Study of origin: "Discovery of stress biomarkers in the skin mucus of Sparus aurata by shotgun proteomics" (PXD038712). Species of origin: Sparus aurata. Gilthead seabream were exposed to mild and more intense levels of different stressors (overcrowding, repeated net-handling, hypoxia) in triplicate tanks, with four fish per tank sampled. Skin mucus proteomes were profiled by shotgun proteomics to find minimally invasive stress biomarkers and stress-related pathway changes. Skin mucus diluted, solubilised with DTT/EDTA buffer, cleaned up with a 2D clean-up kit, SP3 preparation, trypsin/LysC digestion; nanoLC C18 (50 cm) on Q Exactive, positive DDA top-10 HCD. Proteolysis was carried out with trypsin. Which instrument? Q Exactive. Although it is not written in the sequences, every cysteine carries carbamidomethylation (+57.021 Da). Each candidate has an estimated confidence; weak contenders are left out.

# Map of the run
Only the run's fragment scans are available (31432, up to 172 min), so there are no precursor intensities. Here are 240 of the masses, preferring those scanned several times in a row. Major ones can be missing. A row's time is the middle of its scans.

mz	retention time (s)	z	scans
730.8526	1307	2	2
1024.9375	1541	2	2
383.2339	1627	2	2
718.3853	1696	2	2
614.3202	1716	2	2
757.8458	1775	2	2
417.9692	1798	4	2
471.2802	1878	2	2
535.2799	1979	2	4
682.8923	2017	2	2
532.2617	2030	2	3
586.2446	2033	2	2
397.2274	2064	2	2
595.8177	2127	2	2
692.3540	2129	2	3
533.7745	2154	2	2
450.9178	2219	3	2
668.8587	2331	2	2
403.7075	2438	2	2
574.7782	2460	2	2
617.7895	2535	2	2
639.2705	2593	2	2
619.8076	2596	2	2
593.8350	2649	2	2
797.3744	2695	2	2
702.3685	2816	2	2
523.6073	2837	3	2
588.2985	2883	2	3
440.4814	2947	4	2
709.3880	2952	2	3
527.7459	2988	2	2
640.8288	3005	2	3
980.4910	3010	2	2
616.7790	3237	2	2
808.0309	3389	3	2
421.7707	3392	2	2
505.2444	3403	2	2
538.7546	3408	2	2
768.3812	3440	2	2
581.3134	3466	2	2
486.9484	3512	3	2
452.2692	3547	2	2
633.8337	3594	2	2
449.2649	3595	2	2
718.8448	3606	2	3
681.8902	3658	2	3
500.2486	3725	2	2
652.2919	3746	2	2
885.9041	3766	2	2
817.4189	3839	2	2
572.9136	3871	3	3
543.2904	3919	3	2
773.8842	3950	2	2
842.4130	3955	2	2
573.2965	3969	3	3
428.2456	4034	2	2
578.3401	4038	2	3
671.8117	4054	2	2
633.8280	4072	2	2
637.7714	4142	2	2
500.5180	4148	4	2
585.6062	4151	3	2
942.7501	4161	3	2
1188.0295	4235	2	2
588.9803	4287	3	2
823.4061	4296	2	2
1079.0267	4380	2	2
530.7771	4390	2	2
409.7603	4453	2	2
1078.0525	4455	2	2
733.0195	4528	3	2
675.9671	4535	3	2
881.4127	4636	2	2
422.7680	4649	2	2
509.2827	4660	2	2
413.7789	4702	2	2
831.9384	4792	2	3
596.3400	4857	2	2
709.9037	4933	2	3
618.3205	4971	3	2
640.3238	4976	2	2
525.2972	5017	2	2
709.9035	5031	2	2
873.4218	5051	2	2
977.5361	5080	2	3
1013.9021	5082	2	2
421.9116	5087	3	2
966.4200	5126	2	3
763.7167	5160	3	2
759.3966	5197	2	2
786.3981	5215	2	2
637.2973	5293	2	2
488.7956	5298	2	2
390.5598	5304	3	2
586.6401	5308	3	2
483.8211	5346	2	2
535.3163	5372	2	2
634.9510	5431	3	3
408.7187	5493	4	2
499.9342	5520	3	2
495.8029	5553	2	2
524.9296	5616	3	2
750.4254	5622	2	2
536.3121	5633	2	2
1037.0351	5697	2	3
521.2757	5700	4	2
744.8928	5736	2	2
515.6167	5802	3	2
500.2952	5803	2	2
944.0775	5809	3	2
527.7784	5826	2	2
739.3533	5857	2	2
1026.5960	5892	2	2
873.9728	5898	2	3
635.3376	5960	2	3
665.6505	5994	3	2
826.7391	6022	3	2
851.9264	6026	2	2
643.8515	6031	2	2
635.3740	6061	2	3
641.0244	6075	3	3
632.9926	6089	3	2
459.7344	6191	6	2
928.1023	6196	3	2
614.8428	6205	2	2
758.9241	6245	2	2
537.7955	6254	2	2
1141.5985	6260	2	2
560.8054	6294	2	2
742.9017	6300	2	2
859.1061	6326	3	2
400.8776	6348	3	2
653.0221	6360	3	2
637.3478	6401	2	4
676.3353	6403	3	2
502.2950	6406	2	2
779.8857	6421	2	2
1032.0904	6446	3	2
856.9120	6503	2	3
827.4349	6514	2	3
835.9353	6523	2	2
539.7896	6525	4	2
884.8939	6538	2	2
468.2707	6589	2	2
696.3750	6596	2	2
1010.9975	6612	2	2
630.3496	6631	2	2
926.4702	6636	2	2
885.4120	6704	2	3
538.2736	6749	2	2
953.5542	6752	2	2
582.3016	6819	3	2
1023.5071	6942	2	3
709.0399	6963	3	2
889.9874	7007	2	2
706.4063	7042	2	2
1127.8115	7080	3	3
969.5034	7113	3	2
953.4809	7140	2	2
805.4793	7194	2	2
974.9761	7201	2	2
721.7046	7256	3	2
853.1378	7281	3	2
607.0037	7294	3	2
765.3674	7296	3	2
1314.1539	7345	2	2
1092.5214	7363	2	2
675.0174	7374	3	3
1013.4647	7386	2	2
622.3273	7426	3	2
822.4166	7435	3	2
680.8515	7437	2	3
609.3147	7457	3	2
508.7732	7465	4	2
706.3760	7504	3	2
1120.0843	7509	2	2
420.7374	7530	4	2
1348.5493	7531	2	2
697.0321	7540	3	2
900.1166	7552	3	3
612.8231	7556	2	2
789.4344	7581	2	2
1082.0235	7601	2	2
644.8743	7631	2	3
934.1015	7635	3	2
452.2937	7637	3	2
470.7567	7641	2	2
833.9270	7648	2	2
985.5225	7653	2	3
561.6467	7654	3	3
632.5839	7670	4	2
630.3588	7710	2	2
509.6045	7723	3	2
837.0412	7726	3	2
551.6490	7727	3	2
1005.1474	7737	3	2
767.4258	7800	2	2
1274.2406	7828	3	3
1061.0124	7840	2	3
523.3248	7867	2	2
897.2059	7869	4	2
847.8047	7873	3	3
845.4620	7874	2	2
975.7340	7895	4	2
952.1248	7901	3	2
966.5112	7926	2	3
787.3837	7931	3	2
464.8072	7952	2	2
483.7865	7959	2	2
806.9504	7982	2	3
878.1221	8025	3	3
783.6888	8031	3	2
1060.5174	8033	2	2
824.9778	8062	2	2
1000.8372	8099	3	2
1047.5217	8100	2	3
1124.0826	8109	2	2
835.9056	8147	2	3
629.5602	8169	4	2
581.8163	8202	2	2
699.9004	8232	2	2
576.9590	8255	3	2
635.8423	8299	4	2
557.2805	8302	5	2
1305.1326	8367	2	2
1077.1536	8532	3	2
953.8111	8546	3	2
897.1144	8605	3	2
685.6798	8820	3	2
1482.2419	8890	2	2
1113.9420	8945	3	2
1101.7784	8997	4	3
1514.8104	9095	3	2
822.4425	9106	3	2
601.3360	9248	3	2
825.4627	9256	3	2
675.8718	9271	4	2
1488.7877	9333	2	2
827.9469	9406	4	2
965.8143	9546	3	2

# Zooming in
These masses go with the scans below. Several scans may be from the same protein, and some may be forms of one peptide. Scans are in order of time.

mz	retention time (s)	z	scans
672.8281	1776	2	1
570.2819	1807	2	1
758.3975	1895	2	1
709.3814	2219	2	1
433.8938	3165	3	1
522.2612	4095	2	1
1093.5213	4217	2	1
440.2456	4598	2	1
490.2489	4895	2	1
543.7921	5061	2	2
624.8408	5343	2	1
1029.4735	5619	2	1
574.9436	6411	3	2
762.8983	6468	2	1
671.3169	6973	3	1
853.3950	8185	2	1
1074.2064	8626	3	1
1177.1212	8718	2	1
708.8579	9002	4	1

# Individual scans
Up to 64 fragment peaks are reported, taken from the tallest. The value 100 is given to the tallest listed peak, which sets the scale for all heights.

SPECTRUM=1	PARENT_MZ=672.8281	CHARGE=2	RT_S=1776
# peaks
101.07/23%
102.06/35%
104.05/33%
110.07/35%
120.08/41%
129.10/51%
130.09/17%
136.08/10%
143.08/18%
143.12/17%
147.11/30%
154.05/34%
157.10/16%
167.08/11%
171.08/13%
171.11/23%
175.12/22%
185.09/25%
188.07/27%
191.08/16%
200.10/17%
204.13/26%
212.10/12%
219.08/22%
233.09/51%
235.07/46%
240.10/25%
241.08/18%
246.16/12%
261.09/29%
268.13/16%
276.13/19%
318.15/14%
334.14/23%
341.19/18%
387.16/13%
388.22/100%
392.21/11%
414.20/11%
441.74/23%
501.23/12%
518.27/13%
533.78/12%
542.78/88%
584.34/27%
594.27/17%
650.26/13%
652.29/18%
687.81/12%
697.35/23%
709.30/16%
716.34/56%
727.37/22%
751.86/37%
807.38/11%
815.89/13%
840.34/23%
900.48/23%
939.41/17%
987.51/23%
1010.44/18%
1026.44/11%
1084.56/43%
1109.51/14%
Likeliest peptide: MEPSTQSPVPSGK 99%
Protein: Transcription initiation factor IIF subunit alpha (GTF2F1, A0A671UUG0)
Peak annotations: imm. Q = 101.07 | imm. E = 102.06 | imm. M = 104.05 | y1-H2O = 129.10 | y1-NH3 = 130.09 | y1 = 147.11 | y2 = 204.13 | a2 = 233.09 | b2 = 261.09 | y4 = 388.22 | int PSTQ = 414.20 | y9-H2O 2+ = 441.74 | int PSTQS = 501.23 | y11-H2O 2+ = 533.78 | y11 2+ = 542.78 | y6 = 584.34 | y9 = 900.48 | y10 = 987.51 | y11 = 1084.56

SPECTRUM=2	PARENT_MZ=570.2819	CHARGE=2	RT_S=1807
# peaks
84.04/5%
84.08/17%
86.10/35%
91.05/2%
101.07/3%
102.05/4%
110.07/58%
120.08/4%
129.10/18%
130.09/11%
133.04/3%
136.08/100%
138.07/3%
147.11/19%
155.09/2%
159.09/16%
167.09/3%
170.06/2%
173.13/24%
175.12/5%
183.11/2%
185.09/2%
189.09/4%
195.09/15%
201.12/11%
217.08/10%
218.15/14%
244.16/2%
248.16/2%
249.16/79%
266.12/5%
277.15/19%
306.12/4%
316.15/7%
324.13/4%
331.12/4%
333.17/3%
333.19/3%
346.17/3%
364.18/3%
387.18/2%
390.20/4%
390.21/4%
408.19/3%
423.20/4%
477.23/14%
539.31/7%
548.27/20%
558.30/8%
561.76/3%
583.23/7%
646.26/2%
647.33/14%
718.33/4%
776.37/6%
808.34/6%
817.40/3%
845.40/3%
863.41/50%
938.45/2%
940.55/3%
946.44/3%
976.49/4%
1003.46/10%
Likeliest peptide: YLSEVASGDAK 99%
Protein: Tyrosine 3-monooxygenase/tryptophan 5-monooxygenase activation protein beta (YWHAB, A0A671XKB9)
Peak annotations: imm. E-H2O = 84.04 | imm. K-NH3 = 84.08 | imm. L/I = 86.10 | imm. E = 102.05 | y1-H2O = 129.10 | y1-NH3 = 130.09 | imm. Y = 136.08 | y1 = 147.11 | int SE-CO = 189.09 | y2-NH3 = 201.12 | int SE = 217.08 | y2 = 218.15 | a2 = 249.16 | y6-NH3 2+ = 266.12 | b2 = 277.15 | y3-NH3 = 316.15 | int ASGD = 331.12 | y3 = 333.17 | b3-H2O = 346.17 | b3 = 364.18 | int SEVA = 387.18 | y4 = 390.20 | y5 = 477.23 | y6 = 548.27 | parent-NH3 2+ = 561.76 | y7 = 647.33 | y8 = 776.37 | y9-H2O = 845.40 | y9 = 863.41 | y10 = 976.49

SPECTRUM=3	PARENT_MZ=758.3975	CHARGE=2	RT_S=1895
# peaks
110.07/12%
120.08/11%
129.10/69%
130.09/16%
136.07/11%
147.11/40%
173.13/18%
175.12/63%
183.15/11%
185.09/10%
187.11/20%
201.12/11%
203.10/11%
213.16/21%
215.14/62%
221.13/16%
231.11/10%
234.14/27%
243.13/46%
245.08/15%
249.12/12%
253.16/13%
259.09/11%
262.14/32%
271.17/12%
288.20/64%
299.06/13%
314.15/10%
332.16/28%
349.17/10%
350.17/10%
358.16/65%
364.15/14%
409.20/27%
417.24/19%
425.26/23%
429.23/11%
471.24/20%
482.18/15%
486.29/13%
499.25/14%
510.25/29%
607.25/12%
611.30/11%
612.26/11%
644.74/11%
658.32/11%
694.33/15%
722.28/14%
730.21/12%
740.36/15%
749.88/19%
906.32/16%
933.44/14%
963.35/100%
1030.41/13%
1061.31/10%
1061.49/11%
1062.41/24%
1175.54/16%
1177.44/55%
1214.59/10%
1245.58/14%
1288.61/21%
Likeliest peptide: KVINQETYDHIR 99%
Protein: PYD and CARD domain containing (LOC115567534, A0A671Y314)
Peak annotations: imm. H = 110.07 | imm. Y = 136.07 | y1 = 175.12 | y2-NH3 = 271.17 | y2 = 288.20 | y3 = 425.26 | parent-NH3 2+ = 749.88 | y7 = 933.44 | y8 = 1061.49 | y9 = 1175.54 | y10 = 1288.61

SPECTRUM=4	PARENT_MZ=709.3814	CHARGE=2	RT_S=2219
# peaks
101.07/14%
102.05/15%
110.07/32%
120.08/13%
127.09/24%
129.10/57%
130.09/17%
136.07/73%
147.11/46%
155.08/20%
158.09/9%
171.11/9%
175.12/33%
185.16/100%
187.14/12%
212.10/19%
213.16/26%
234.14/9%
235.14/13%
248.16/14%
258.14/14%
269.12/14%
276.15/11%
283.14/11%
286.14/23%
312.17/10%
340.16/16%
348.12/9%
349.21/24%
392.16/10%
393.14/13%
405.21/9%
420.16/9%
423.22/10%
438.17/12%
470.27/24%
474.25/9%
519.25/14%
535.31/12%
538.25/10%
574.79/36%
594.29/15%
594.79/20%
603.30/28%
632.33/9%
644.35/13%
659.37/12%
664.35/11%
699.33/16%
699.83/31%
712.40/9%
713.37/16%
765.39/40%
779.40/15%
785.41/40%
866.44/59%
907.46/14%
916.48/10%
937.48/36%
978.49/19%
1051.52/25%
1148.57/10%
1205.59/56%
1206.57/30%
Likeliest peptide: VIGPNATTESVTTK 99%
Protein: NK-lysin (LOC115597422, A0A671U0E6)
Peak annotations: imm. E = 102.05 | int GP-CO = 127.09 | y1-H2O = 129.10 | y1-NH3 = 130.09 | y1 = 147.11 | int GP = 155.08 | int IG = 171.11 | a2 = 185.16 | int PN = 212.10 | b2 = 213.16 | y2 = 248.16 | int GPN = 269.12 | int PNA = 283.14 | int GPNA = 340.16 | y3 = 349.21 | y5 = 535.31 | y11 2+ = 574.79 | y12-H2O 2+ = 594.29 | y12-NH3 2+ = 594.79 | y12 2+ = 603.30 | y6 = 664.35 | y7 = 765.39 | y8 = 866.44 | y9 = 937.48 | y10 = 1051.52 | y11 = 1148.57 | y12 = 1205.59

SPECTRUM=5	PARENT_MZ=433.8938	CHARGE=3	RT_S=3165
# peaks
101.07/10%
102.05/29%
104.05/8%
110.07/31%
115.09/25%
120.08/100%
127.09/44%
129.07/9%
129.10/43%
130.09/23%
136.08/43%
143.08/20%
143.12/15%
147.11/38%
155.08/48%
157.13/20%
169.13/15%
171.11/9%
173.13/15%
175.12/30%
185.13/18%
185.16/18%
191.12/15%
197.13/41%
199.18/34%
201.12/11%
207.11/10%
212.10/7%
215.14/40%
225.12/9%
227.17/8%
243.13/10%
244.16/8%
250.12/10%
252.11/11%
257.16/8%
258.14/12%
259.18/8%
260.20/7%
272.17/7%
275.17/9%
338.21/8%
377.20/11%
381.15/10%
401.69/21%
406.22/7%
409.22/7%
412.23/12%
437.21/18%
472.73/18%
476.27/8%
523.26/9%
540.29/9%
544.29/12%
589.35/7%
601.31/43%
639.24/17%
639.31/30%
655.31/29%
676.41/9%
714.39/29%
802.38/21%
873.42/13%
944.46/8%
Likeliest peptide: ELIAAFDQHQK 99%
Protein: Citramalyl-CoA lyase, mitochondrial (CLYBL, A0A671U6K9)
Peak annotations: imm. Q = 101.07 | a1 = 102.05 | imm. H = 110.07 | imm. F = 120.08 | y1-H2O = 129.10 | y1-NH3 = 130.09 | y1 = 147.11 | a2 = 215.14 | b2-H2O = 225.12 | b2 = 243.13 | y2-H2O = 257.16 | y2-NH3 = 258.14 | y2 = 275.17 | b3-H2O = 338.21 | int DQH = 381.15 | y6 2+ = 401.69 | y3 = 412.23 | y7 2+ = 437.21 | y8 2+ = 472.73 | y4-NH3 = 523.26 | y4 = 540.29 | y5 = 655.31 | y6 = 802.38 | y7 = 873.42 | y8 = 944.46

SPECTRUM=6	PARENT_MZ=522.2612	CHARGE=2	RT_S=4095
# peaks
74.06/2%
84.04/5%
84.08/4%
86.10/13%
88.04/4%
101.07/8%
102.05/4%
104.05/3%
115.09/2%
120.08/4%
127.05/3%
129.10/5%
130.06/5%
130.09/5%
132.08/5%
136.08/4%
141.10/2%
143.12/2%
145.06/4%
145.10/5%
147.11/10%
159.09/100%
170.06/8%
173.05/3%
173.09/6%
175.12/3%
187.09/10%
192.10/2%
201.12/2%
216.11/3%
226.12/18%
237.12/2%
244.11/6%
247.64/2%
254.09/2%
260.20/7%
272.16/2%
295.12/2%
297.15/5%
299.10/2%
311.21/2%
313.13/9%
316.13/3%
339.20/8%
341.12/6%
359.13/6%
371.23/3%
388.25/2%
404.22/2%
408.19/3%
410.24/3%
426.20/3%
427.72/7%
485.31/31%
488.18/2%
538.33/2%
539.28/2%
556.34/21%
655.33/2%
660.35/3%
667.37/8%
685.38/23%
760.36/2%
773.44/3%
Likeliest peptide: DGWEAPQIK 99%
Protein: Branched-chain-amino-acid aminotransferase (BCAT2, A0A671XCP9)
Peak annotations: imm. E-H2O = 84.04 | imm. K-NH3 = 84.08 | imm. L/I = 86.10 | a1 = 88.04 | imm. Q = 101.07 | imm. E = 102.05 | y1-H2O = 129.10 | y1-NH3 = 130.09 | a2 = 145.06 | y1 = 147.11 | imm. W = 159.09 | b2 = 173.05 | int GW-CO = 216.11 | int PQ = 226.12 | int GW = 244.11 | y2 = 260.20 | int APQ = 297.15 | int WE = 316.13 | int PQI = 339.20 | b3-H2O = 341.12 | b3 = 359.13 | y3-NH3 = 371.23 | y3 = 388.25 | int APQI = 410.24 | int EAPQ = 426.20 | y7-NH3 2+ = 427.72 | y4 = 485.31 | b4 = 488.18 | y5 = 556.34 | y6-H2O = 667.37 | y6 = 685.38

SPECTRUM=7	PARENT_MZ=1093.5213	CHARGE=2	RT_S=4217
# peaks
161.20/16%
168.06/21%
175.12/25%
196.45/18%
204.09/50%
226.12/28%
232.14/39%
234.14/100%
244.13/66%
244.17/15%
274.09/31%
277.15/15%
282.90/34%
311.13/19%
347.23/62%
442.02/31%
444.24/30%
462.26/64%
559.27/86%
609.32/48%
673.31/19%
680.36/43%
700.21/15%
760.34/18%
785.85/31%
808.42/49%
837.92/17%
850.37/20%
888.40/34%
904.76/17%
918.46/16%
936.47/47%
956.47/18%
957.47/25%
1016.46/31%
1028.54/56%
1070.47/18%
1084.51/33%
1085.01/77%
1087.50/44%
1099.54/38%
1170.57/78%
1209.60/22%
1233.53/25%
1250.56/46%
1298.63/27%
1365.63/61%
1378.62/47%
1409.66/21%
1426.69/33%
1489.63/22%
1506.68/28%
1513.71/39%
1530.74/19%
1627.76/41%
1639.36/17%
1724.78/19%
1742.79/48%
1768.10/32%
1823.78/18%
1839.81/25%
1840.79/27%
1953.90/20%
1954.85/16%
Likeliest peptide: KDTVDNSQQAYQQAFDISK 99%
Protein: Tyrosine 3-monooxygenase/tryptophan 5-monooxygenase activation protein beta (YWHAB, A0A671XKB9)
Peak annotations: b2-H2O = 226.12 | y2 = 234.14 | b2 = 244.13 | y3 = 347.23 | b4 = 444.24 | y4 = 462.26 | b5 = 559.27 | y5 = 609.32 | b6 = 673.31 | y6 = 680.36 | b7 = 760.34 | y7 = 808.42 | b8 = 888.40 | y8-H2O = 918.46 | y8 = 936.47 | b9 = 1016.46 | b10-NH3 = 1070.47 | parent-H2O 2+ = 1084.51 | parent-NH3 2+ = 1085.01 | b10 = 1087.50 | y9 = 1099.54 | y10 = 1170.57 | b11-NH3 = 1233.53 | b11 = 1250.56 | y11 = 1298.63 | b12 = 1378.62 | y12-NH3 = 1409.66 | y12 = 1426.69 | b13 = 1506.68 | y14 = 1627.76 | b15 = 1724.78 | y15 = 1742.79 | b16 = 1839.81

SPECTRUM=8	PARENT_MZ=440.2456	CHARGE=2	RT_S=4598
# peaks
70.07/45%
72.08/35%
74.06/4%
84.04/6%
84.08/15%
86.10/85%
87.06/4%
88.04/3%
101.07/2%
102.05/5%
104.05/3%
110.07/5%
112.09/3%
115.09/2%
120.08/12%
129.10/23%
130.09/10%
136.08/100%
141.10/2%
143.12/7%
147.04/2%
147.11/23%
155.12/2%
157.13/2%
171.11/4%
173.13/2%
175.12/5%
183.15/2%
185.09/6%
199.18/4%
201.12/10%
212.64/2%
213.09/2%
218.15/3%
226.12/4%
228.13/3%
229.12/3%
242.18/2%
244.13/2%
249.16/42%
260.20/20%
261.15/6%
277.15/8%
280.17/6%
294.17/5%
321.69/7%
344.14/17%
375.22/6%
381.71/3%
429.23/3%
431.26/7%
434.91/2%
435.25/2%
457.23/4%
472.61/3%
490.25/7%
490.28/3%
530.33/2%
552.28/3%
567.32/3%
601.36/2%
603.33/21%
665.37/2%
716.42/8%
Likeliest peptide: YLIDDLK 99%
Protein: PYD and CARD domain containing (LOC115567534, A0A671Y314)
Peak annotations: imm. K-NH3 = 84.08 | imm. L/I = 86.10 | imm. D = 88.04 | y1-H2O = 129.10 | y1-NH3 = 130.09 | imm. Y = 136.08 | y1 = 147.11 | int ID-CO = 201.12 | int ID = 229.12 | y2-H2O = 242.18 | a2 = 249.16 | y2 = 260.20 | b2 = 277.15 | int IDD = 344.14 | y3 = 375.22 | int LIDD = 457.23 | y4 = 490.25 | y5 = 603.33 | y6 = 716.42

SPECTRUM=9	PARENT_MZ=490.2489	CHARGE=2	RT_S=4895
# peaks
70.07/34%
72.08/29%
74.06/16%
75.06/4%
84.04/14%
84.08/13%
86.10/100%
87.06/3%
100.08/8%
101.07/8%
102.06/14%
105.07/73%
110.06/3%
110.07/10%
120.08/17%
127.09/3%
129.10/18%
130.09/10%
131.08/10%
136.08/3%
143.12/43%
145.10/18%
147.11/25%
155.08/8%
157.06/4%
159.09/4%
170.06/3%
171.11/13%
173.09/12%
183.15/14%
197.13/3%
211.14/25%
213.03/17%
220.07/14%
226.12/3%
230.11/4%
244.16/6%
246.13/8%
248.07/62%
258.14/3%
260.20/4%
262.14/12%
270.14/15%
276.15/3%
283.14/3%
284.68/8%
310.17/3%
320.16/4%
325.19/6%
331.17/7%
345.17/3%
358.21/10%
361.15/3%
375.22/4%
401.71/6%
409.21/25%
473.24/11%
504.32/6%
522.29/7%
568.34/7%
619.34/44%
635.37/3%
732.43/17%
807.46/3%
Likeliest peptide: SCLPLFDK 99%
Protein: Branched-chain-amino-acid aminotransferase (BCAT2, A0A671XCP9)
Peak annotations: imm. P = 70.07 | imm. K-NH3 = 84.08 | imm. L/I = 86.10 | imm. F = 120.08 | y1-H2O = 129.10 | y1-NH3 = 130.09 | y1 = 147.11 | int LP-CO = 183.15 | int LP = 211.14 | a2 = 220.07 | b2 = 248.07 | y2 = 262.14 | y5 2+ = 310.17 | int PLF = 358.21 | b3 = 361.15 | y3 = 409.21 | int PLFD = 473.24 | y4 = 522.29 | y5 = 619.34 | y6 = 732.43

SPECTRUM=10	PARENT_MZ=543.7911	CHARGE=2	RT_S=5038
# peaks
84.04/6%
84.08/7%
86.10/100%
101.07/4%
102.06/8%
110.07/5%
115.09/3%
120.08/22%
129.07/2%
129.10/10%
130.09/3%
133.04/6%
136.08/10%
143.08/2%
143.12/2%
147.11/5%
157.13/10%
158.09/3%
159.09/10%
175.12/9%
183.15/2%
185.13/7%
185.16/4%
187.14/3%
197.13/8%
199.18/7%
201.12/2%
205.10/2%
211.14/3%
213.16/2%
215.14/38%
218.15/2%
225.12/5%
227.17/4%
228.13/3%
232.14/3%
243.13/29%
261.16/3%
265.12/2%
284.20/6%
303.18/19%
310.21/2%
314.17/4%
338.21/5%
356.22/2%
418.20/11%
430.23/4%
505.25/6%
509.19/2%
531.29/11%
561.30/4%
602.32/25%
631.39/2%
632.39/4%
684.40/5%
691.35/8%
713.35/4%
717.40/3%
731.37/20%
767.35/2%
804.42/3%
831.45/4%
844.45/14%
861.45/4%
Likeliest peptide: ELLEALDAGR 99%
Protein: Branched-chain-amino-acid aminotransferase (BCAT2, A0A671XCP9)
Peak annotations: imm. E-H2O = 84.04 | imm. L/I = 86.10 | int AG-CO = 101.07 | a1 = 102.06 | int AG = 129.07 | int AL-CO = 157.13 | y1-NH3 = 158.09 | y1 = 175.12 | int AL = 185.13 | int LL-CO = 199.18 | a2 = 215.14 | b2-H2O = 225.12 | int LL = 227.17 | y2 = 232.14 | b2 = 243.13 | y3 = 303.18 | int LEA = 314.17 | b3-H2O = 338.21 | b3 = 356.22 | y4 = 418.20 | y5 = 531.29 | y6 = 602.32 | y7-H2O = 713.35 | y7 = 731.37 | y8 = 844.45

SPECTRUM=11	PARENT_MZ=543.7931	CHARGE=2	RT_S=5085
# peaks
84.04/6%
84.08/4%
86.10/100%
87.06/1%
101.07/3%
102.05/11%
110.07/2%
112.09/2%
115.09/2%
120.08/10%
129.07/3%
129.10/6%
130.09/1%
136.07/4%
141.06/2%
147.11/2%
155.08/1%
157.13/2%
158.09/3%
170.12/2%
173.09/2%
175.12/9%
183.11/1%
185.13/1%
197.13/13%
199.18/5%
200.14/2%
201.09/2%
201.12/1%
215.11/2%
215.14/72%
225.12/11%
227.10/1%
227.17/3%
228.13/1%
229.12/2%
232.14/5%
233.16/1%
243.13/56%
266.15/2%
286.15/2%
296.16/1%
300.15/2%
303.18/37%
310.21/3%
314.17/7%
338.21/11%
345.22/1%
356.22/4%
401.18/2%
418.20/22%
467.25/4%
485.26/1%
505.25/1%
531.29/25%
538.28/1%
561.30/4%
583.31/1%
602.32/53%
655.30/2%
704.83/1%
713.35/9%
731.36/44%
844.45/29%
The same precursor as scan 10. Recurring here: scan 10's y1, y2, y3, y4, y5, y6, y7 and y8.
Likeliest peptide: ELLEALDAGR 99%
Protein: Branched-chain-amino-acid aminotransferase (BCAT2, A0A671XCP9)
Peak annotations: imm. E-H2O = 84.04 | imm. L/I = 86.10 | int AG-CO = 101.07 | a1 = 102.05 | imm. R-NH3 = 112.09 | int AG = 129.07 | int AL-CO = 157.13 | y1-NH3 = 158.09 | int EA-CO = 173.09 | y1 = 175.12 | int AL = 185.13 | int LL-CO = 199.18 | int EA = 201.09 | int LD-CO = 201.12 | y2-NH3 = 215.11 | a2 = 215.14 | b2-H2O = 225.12 | int LL = 227.17 | int LD = 229.12 | y2 = 232.14 | b2 = 243.13 | y5 2+ = 266.15 | y3-NH3 = 286.15 | int LEA-H2O = 296.16 | int ALD = 300.15 | y3 = 303.18 | int LEA = 314.17 | b3-H2O = 338.21 | b3 = 356.22 | y4-NH3 = 401.18 | y4 = 418.20 | b4-H2O = 467.25 | b4 = 485.26 | y5 = 531.29 | b5-H2O = 538.28 | y6 = 602.32 | y7-H2O = 713.35 | y7 = 731.36 | y8 = 844.45

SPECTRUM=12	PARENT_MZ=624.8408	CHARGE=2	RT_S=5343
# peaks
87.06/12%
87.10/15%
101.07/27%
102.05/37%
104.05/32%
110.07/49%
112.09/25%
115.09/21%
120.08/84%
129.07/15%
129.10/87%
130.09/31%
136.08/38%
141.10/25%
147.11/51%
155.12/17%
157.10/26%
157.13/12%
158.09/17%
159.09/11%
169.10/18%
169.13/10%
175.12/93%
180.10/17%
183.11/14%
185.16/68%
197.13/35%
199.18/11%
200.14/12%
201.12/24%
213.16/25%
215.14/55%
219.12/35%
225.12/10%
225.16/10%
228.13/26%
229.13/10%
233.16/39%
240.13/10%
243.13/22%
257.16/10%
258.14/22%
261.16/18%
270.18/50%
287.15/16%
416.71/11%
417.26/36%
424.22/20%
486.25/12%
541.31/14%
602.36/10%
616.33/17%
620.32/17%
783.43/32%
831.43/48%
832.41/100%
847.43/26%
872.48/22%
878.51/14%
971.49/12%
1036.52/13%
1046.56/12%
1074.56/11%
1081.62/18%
Likeliest peptide: LFRPMLNMAR 90%
Protein: Branched-chain-amino-acid aminotransferase (BCAT2, A0A671XCP9)
Peak annotations: imm. N = 87.06 | imm. M = 104.05 | imm. R-NH3 = 112.09 | imm. F = 120.08 | y1-NH3 = 158.09 | y1 = 175.12 | y2-NH3 = 229.13 | a2 = 233.16 | b2 = 261.16 | y7 2+ = 416.71 | b3 = 417.26 | y8-NH3 2+ = 486.25 | parent-NH3 2+ = 616.33 | y7 = 832.41 | b7 = 872.48 | y8-NH3 = 971.49 | a9 = 1046.56 | b9 = 1074.56

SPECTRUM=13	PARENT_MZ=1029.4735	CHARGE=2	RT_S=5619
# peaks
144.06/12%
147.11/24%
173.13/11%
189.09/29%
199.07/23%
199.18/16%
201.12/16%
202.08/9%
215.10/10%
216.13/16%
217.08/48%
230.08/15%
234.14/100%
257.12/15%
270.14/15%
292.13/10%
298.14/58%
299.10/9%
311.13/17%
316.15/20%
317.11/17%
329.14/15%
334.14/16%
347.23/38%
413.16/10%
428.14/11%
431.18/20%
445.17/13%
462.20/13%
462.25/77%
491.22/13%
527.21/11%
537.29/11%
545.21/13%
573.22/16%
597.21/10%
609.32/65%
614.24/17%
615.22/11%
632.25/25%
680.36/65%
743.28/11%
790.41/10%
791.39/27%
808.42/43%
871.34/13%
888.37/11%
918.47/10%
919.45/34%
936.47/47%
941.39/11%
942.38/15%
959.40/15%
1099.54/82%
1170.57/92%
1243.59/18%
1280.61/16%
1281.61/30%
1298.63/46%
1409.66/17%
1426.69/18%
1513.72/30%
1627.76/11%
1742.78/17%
Against scan 7, this peptide measures about 128.10 Da lighter. Recurring here: scan 7's y7, y8, y9, y10, y11, y12, y14 and y15. Shifted by that mass: that scan's b4 to 316.15 (b3 here), b5 to 431.18 (b4 here), b6 to 545.21 (b5 here), b7 to 632.25 (b6 here), b9 to 888.37 (b8 here).
Likeliest peptide: DTVDNSQQAYQQAFDISK 99%
Protein: Tyrosine 3-monooxygenase/tryptophan 5-monooxygenase activation protein beta (YWHAB, A0A671XKB9)
Peak annotations: y1 = 147.11 | int TV-CO = 173.13 | a2 = 189.09 | b2-H2O = 199.07 | int TV = 201.12 | int NS = 202.08 | int VD = 215.10 | y2-H2O = 216.13 | b2 = 217.08 | int DN = 230.08 | y2 = 234.14 | int QQ = 257.12 | int YQ = 292.13 | b3-H2O = 298.14 | int DNS-H2O = 299.10 | b3 = 316.15 | int DNS = 317.11 | int VDN = 329.14 | int AFD = 334.14 | y3 = 347.23 | b4-H2O = 413.16 | b4 = 431.18 | int DNSQ = 445.17 | int QAFD = 462.20 | y4 = 462.25 | int QQAY = 491.22 | b5-H2O = 527.21 | b5 = 545.21 | y5 = 609.32 | b6-H2O = 614.24 | b6-NH3 = 615.22 | b6 = 632.25 | y6 = 680.36 | b7-NH3 = 743.28 | y7-H2O = 790.41 | y7-NH3 = 791.39 | y7 = 808.42 | b8-NH3 = 871.34 | b8 = 888.37 | y8-H2O = 918.47 | y8-NH3 = 919.45 | y8 = 936.47 | b9-H2O = 941.39 | b9-NH3 = 942.38 | b9 = 959.40 | y9 = 1099.54 | y10 = 1170.57 | y11-NH3 = 1281.61 | y11 = 1298.63 | y12-NH3 = 1409.66 | y12 = 1426.69 | y13 = 1513.72 | y14 = 1627.76 | y15 = 1742.78

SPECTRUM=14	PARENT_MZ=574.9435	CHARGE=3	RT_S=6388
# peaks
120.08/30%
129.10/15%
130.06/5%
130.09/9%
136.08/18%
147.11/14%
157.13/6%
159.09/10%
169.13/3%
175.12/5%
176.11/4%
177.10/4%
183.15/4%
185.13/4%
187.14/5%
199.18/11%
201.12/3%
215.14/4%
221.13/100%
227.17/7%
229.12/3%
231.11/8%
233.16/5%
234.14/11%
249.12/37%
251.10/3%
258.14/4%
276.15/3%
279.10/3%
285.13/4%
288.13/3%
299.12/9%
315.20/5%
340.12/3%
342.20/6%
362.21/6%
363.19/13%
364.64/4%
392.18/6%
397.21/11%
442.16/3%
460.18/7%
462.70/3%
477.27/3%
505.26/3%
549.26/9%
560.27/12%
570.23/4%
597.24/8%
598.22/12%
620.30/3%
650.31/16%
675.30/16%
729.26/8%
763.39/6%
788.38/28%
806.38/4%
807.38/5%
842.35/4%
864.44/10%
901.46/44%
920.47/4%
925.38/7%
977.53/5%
Likeliest peptide: QFSDHMLTITWSEK 99%
Protein: Branched-chain-amino-acid aminotransferase (BCAT2, A0A671XCP9)
Peak annotations: imm. F = 120.08 | y1-H2O = 129.10 | y1-NH3 = 130.09 | y1 = 147.11 | imm. W = 159.09 | y2-H2O = 258.14 | y2 = 276.15 | b5-H2O 2+ = 299.12 | int SDH = 340.12 | y3 = 363.19 | b6-H2O 2+ = 364.64 | b4-H2O = 460.18 | y4 = 549.26 | b5-H2O = 597.24 | b5-NH3 = 598.22 | y5 = 650.31 | b6-NH3 = 729.26 | y6 = 763.39 | b7-NH3 = 842.35 | y7 = 864.44 | y8 = 977.53

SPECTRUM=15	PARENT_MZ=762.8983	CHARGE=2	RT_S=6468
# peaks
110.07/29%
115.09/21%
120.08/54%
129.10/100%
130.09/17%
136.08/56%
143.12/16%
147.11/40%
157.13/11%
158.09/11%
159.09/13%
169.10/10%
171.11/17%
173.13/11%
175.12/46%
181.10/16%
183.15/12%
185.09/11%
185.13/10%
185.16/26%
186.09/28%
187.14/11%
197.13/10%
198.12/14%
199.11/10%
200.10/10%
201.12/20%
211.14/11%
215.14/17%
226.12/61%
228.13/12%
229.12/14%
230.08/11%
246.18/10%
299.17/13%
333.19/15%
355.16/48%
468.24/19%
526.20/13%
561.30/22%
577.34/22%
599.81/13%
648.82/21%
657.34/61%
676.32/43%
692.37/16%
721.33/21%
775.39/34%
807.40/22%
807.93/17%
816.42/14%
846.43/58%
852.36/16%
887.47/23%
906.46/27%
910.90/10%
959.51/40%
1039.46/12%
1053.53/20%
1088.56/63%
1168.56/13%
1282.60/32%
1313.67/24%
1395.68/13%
Likeliest peptide: unassigned

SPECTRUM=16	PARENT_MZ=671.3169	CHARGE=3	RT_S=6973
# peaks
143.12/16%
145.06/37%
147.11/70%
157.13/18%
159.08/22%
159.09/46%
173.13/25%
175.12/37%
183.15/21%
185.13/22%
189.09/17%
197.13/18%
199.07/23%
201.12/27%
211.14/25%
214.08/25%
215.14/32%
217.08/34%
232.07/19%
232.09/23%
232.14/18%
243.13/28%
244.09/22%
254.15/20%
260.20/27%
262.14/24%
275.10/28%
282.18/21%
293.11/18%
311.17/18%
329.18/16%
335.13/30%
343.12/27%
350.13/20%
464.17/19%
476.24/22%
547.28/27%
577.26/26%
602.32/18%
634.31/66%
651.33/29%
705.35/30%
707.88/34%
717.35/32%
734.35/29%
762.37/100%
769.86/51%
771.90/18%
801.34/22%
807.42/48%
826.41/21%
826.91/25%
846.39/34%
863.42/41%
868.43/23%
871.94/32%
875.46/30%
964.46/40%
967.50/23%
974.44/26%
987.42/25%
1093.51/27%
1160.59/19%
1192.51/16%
Likeliest peptide: SGSELACFDAVKDDAWLK 99%
Protein: Malate dehydrogenase (MDH1, A0A671TZV7)
Peak annotations: b2 = 145.06 | y1 = 147.11 | imm. W = 159.09 | b3-H2O = 214.08 | b3 = 232.09 | y2 = 260.20 | b4-H2O = 343.12 | y12 2+ = 734.35 | y13 2+ = 769.86 | y14 2+ = 826.41 | y14 2+ isotope = 826.91 | y7 = 875.46 | y10 = 1160.59

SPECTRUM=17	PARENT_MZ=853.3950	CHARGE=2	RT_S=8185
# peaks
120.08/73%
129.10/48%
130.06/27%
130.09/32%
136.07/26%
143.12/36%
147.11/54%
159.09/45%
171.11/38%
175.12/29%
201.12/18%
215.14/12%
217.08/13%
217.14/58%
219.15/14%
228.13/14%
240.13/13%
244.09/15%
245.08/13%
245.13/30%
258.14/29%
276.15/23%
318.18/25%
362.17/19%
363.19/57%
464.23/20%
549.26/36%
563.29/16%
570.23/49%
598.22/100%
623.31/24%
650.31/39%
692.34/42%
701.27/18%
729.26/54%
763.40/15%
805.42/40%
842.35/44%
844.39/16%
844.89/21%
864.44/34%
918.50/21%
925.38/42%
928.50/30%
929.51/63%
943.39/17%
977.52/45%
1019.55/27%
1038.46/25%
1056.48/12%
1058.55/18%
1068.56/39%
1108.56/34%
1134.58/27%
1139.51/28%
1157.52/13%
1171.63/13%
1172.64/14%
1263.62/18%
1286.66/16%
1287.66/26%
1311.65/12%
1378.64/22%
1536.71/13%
Against scan 14, the neutral mass is about 17.03 Da lighter. The peaks in common include that scan's y1, y2, y3, y4, y5, y6, y7 and y8.
Likeliest peptide: [Gln->pyro-Glu]-QFSDHMLTITWSEK 99%
Protein: Branched-chain-amino-acid aminotransferase (BCAT2, A0A671XCP9)
Peak annotations: imm. F = 120.08 | y1-H2O = 129.10 | y1-NH3 = 130.09 | y1 = 147.11 | imm. W = 159.09 | int LT = 215.14 | int SE = 217.08 | int ML-CO = 217.14 | int ML = 245.13 | y2-H2O = 258.14 | y2 = 276.15 | y3 = 363.19 | y4 = 549.26 | a5 = 570.23 | b5 = 598.22 | y10 2+ = 623.31 | y5 = 650.31 | a6 = 701.27 | b6 = 729.26 | y6 = 763.40 | b7 = 842.35 | parent-H2O 2+ = 844.39 | parent-H2O 2+ isotope = 844.89 | y7 = 864.44 | b8-H2O = 925.38 | b8 = 943.39 | y8 = 977.52 | b9-H2O = 1038.46 | b9 = 1056.48 | y9 = 1108.56 | b10-H2O = 1139.51 | b10 = 1157.52
Looks chimeric with: GLGTDEDTLIEVMASR, 2+, precursor 853.92. Ions: b2 = 171.11 | y1 = 175.12 | b3 = 228.13 | y4 = 464.23 | y5 = 563.29 | y6 = 692.34 | y7 = 805.42 | y8 = 918.50 | y9 = 1019.55 | y10 = 1134.58 | y11 = 1263.62 | y12 = 1378.64 | y14 = 1536.71

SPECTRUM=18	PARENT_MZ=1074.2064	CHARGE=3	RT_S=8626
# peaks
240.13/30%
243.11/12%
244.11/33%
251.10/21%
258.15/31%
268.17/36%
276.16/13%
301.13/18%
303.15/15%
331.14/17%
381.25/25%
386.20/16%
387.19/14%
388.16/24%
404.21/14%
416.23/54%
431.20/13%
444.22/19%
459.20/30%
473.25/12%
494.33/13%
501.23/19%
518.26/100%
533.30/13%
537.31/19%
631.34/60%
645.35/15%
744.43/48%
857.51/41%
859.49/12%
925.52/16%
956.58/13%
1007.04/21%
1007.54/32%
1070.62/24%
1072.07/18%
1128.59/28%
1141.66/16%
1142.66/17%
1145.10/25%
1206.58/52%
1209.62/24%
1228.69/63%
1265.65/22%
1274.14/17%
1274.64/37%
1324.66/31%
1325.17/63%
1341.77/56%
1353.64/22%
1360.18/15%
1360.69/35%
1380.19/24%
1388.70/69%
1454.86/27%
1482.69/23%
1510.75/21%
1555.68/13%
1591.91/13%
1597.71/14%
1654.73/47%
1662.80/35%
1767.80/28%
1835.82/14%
Likeliest peptide: unassigned
Seems to contain ions of: PGILLGDEFPNFEADTTVGR, 2+, precursor 1074.54. Ions: b3 = 268.17 | b4 = 381.25 | b5 = 494.33 | y5 = 533.30 | y11 = 1206.58 | y12 = 1353.64 | y13 = 1482.69 | y14 = 1597.71 | y15 = 1654.73

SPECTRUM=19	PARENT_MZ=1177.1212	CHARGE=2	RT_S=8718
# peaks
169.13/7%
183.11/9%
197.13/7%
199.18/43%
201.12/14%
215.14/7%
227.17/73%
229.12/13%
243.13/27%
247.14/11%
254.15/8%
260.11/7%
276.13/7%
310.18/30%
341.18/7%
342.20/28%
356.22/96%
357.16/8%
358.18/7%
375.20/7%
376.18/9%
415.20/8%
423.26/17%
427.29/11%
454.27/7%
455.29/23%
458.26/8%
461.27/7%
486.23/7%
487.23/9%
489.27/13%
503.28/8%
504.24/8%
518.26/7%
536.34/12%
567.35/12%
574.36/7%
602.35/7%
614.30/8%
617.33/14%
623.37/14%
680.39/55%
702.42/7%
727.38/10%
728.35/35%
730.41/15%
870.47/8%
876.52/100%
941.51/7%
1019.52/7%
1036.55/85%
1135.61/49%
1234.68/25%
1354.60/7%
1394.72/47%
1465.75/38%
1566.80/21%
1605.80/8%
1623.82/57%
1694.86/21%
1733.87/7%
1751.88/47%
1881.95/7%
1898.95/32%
Likeliest peptide: ILEVFGAGTACVVCPVGSLLYK 99%
Protein: Branched-chain-amino-acid aminotransferase (BCAT2, A0A671XCP9)
Peak annotations: int PV-CO = 169.13 | int SL-H2O = 183.11 | int PV = 197.13 | a2 = 199.18 | int SL = 201.12 | int LE-CO = 215.14 | b2 = 227.17 | int EV = 229.12 | int LE = 243.13 | int VF = 247.14 | int PVG = 254.15 | int CV = 260.11 | int FGA = 276.13 | y2 = 310.18 | int PVGS = 341.18 | int LEV = 342.20 | b3 = 356.22 | int VCP = 357.16 | int EVF-H2O = 358.18 | int VFGA = 375.20 | int EVF = 376.18 | y3 = 423.26 | a4 = 427.29 | int PVGSL = 454.27 | b4 = 455.29 | int LEVF = 489.27 | y4 = 536.34 | int PVGSLL = 567.35 | a5 = 574.36 | b5 = 602.35 | y5 = 623.37 | y6 = 680.39 | a7 = 702.42 | b7 = 730.41 | b9-H2O = 870.47 | y8 = 876.52 | b10-H2O = 941.51 | y9-NH3 = 1019.52 | y9 = 1036.55 | y10 = 1135.61 | y11 = 1234.68 | y12 = 1394.72 | y13 = 1465.75 | y14 = 1566.80 | y15-H2O = 1605.80 | y15 = 1623.82 | y16 = 1694.86 | y17-H2O = 1733.87 | y17 = 1751.88 | y18 = 1898.95

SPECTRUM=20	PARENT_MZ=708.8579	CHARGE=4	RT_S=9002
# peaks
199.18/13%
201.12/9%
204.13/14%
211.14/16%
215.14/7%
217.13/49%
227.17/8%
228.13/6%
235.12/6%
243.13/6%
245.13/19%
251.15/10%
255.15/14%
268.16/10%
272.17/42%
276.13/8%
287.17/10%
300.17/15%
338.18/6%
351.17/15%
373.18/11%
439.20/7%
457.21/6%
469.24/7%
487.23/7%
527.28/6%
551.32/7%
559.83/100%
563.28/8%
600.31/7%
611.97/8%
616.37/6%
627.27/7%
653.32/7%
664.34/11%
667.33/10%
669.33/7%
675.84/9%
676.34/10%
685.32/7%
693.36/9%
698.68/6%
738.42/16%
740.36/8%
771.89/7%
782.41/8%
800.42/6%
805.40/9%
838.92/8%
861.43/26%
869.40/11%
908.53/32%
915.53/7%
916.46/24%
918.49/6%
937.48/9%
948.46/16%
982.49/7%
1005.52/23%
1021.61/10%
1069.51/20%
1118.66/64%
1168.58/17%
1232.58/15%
Likeliest peptide: PFQNLSLHPASSALHYSIELFEGM[Oxidation]K 99%
Protein: Branched-chain-amino-acid aminotransferase (BCAT2, A0A671XCP9)
Peak annotations: a2 = 217.13 | b2 = 245.13 | y2-H2O = 276.13 | y3-CH4SO = 287.17 | int SLH = 338.18 | y3 = 351.17 | b3 = 373.18 | b8 2+ = 469.24 | b4 = 487.23 | int PASSAL = 527.28 | y5-CH4SO = 563.28 | b5 = 600.31 | y5 = 627.27 | y11-CH4SO 2+ = 653.32 | b6-H2O = 669.33 | b13 2+ = 675.84 | b13 2+ isotope = 676.34 | y11 2+ = 685.32 | y6 = 740.36 | b7-H2O = 782.41 | b7 = 800.42 | y7-CH4SO = 805.40 | y7 = 869.40 | y17-CH4SO 2+ = 916.46 | y8-CH4SO = 918.49 | b8 = 937.48 | y17 2+ = 948.46 | y8 = 982.49 | y9-CH4SO = 1005.52 | y9 = 1069.51 | b21-NH3 2+ = 1168.58 | y10 = 1232.58

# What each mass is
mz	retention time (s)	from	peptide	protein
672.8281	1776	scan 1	MEPSTQSPVPSGK	GTF2F1
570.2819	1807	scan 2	YLSEVASGDAK	YWHAB
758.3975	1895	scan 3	KVINQETYDHIR	PYD and CARD domain containing (A0A671Y314)
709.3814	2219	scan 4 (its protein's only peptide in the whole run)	VIGPNATTESVTTK	NK-lysin (A0A671U0E6) (rests on one peptide)
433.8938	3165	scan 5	ELIAAFDQHQK	CLYBL
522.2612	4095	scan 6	DGWEAPQIK	BCAT2
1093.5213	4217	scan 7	KDTVDNSQQAYQQAFDISK	YWHAB
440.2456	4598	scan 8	YLIDDLK	PYD and CARD domain containing (A0A671Y314)
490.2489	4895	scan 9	SCLPLFDK	BCAT2
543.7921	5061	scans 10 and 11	ELLEALDAGR	BCAT2
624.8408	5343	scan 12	LFRPMLNMAR	BCAT2
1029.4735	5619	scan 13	DTVDNSQQAYQQAFDISK	YWHAB
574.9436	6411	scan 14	QFSDHMLTITWSEK	BCAT2
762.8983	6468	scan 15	not assigned	-
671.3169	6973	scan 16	SGSELACFDAVKDDAWLK	MDH1
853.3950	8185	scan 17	[Gln->pyro-Glu]-QFSDHMLTITWSEK	BCAT2
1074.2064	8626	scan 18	not assigned	-
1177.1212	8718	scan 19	ILEVFGAGTACVVCPVGSLLYK	BCAT2
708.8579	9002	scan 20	PFQNLSLHPASSALHYSIELFEGM[Oxidation]K	BCAT2

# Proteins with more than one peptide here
- Scans 2, 7 and 13: 3 peptides of Tyrosine 3-monooxygenase/tryptophan 5-monooxygenase activation protein beta (YWHAB, A0A671XKB9). These scans cover residues 128-157 of its 244 residues.
- Scans 3 and 8: 2 peptides of PYD and CARD domain containing (LOC115567534, A0A671Y314). These scans cover residues 142-153 and 188-194 of its 197 residues.
- Scans 6, 9, 10, 11, 12, 14, 17, 19 and 20: 7 peptides of Branched-chain-amino-acid aminotransferase (BCAT2, A0A671XCP9). These scans cover residues 56-103, 114-123, 131-138 and 319-350 of its 390 residues.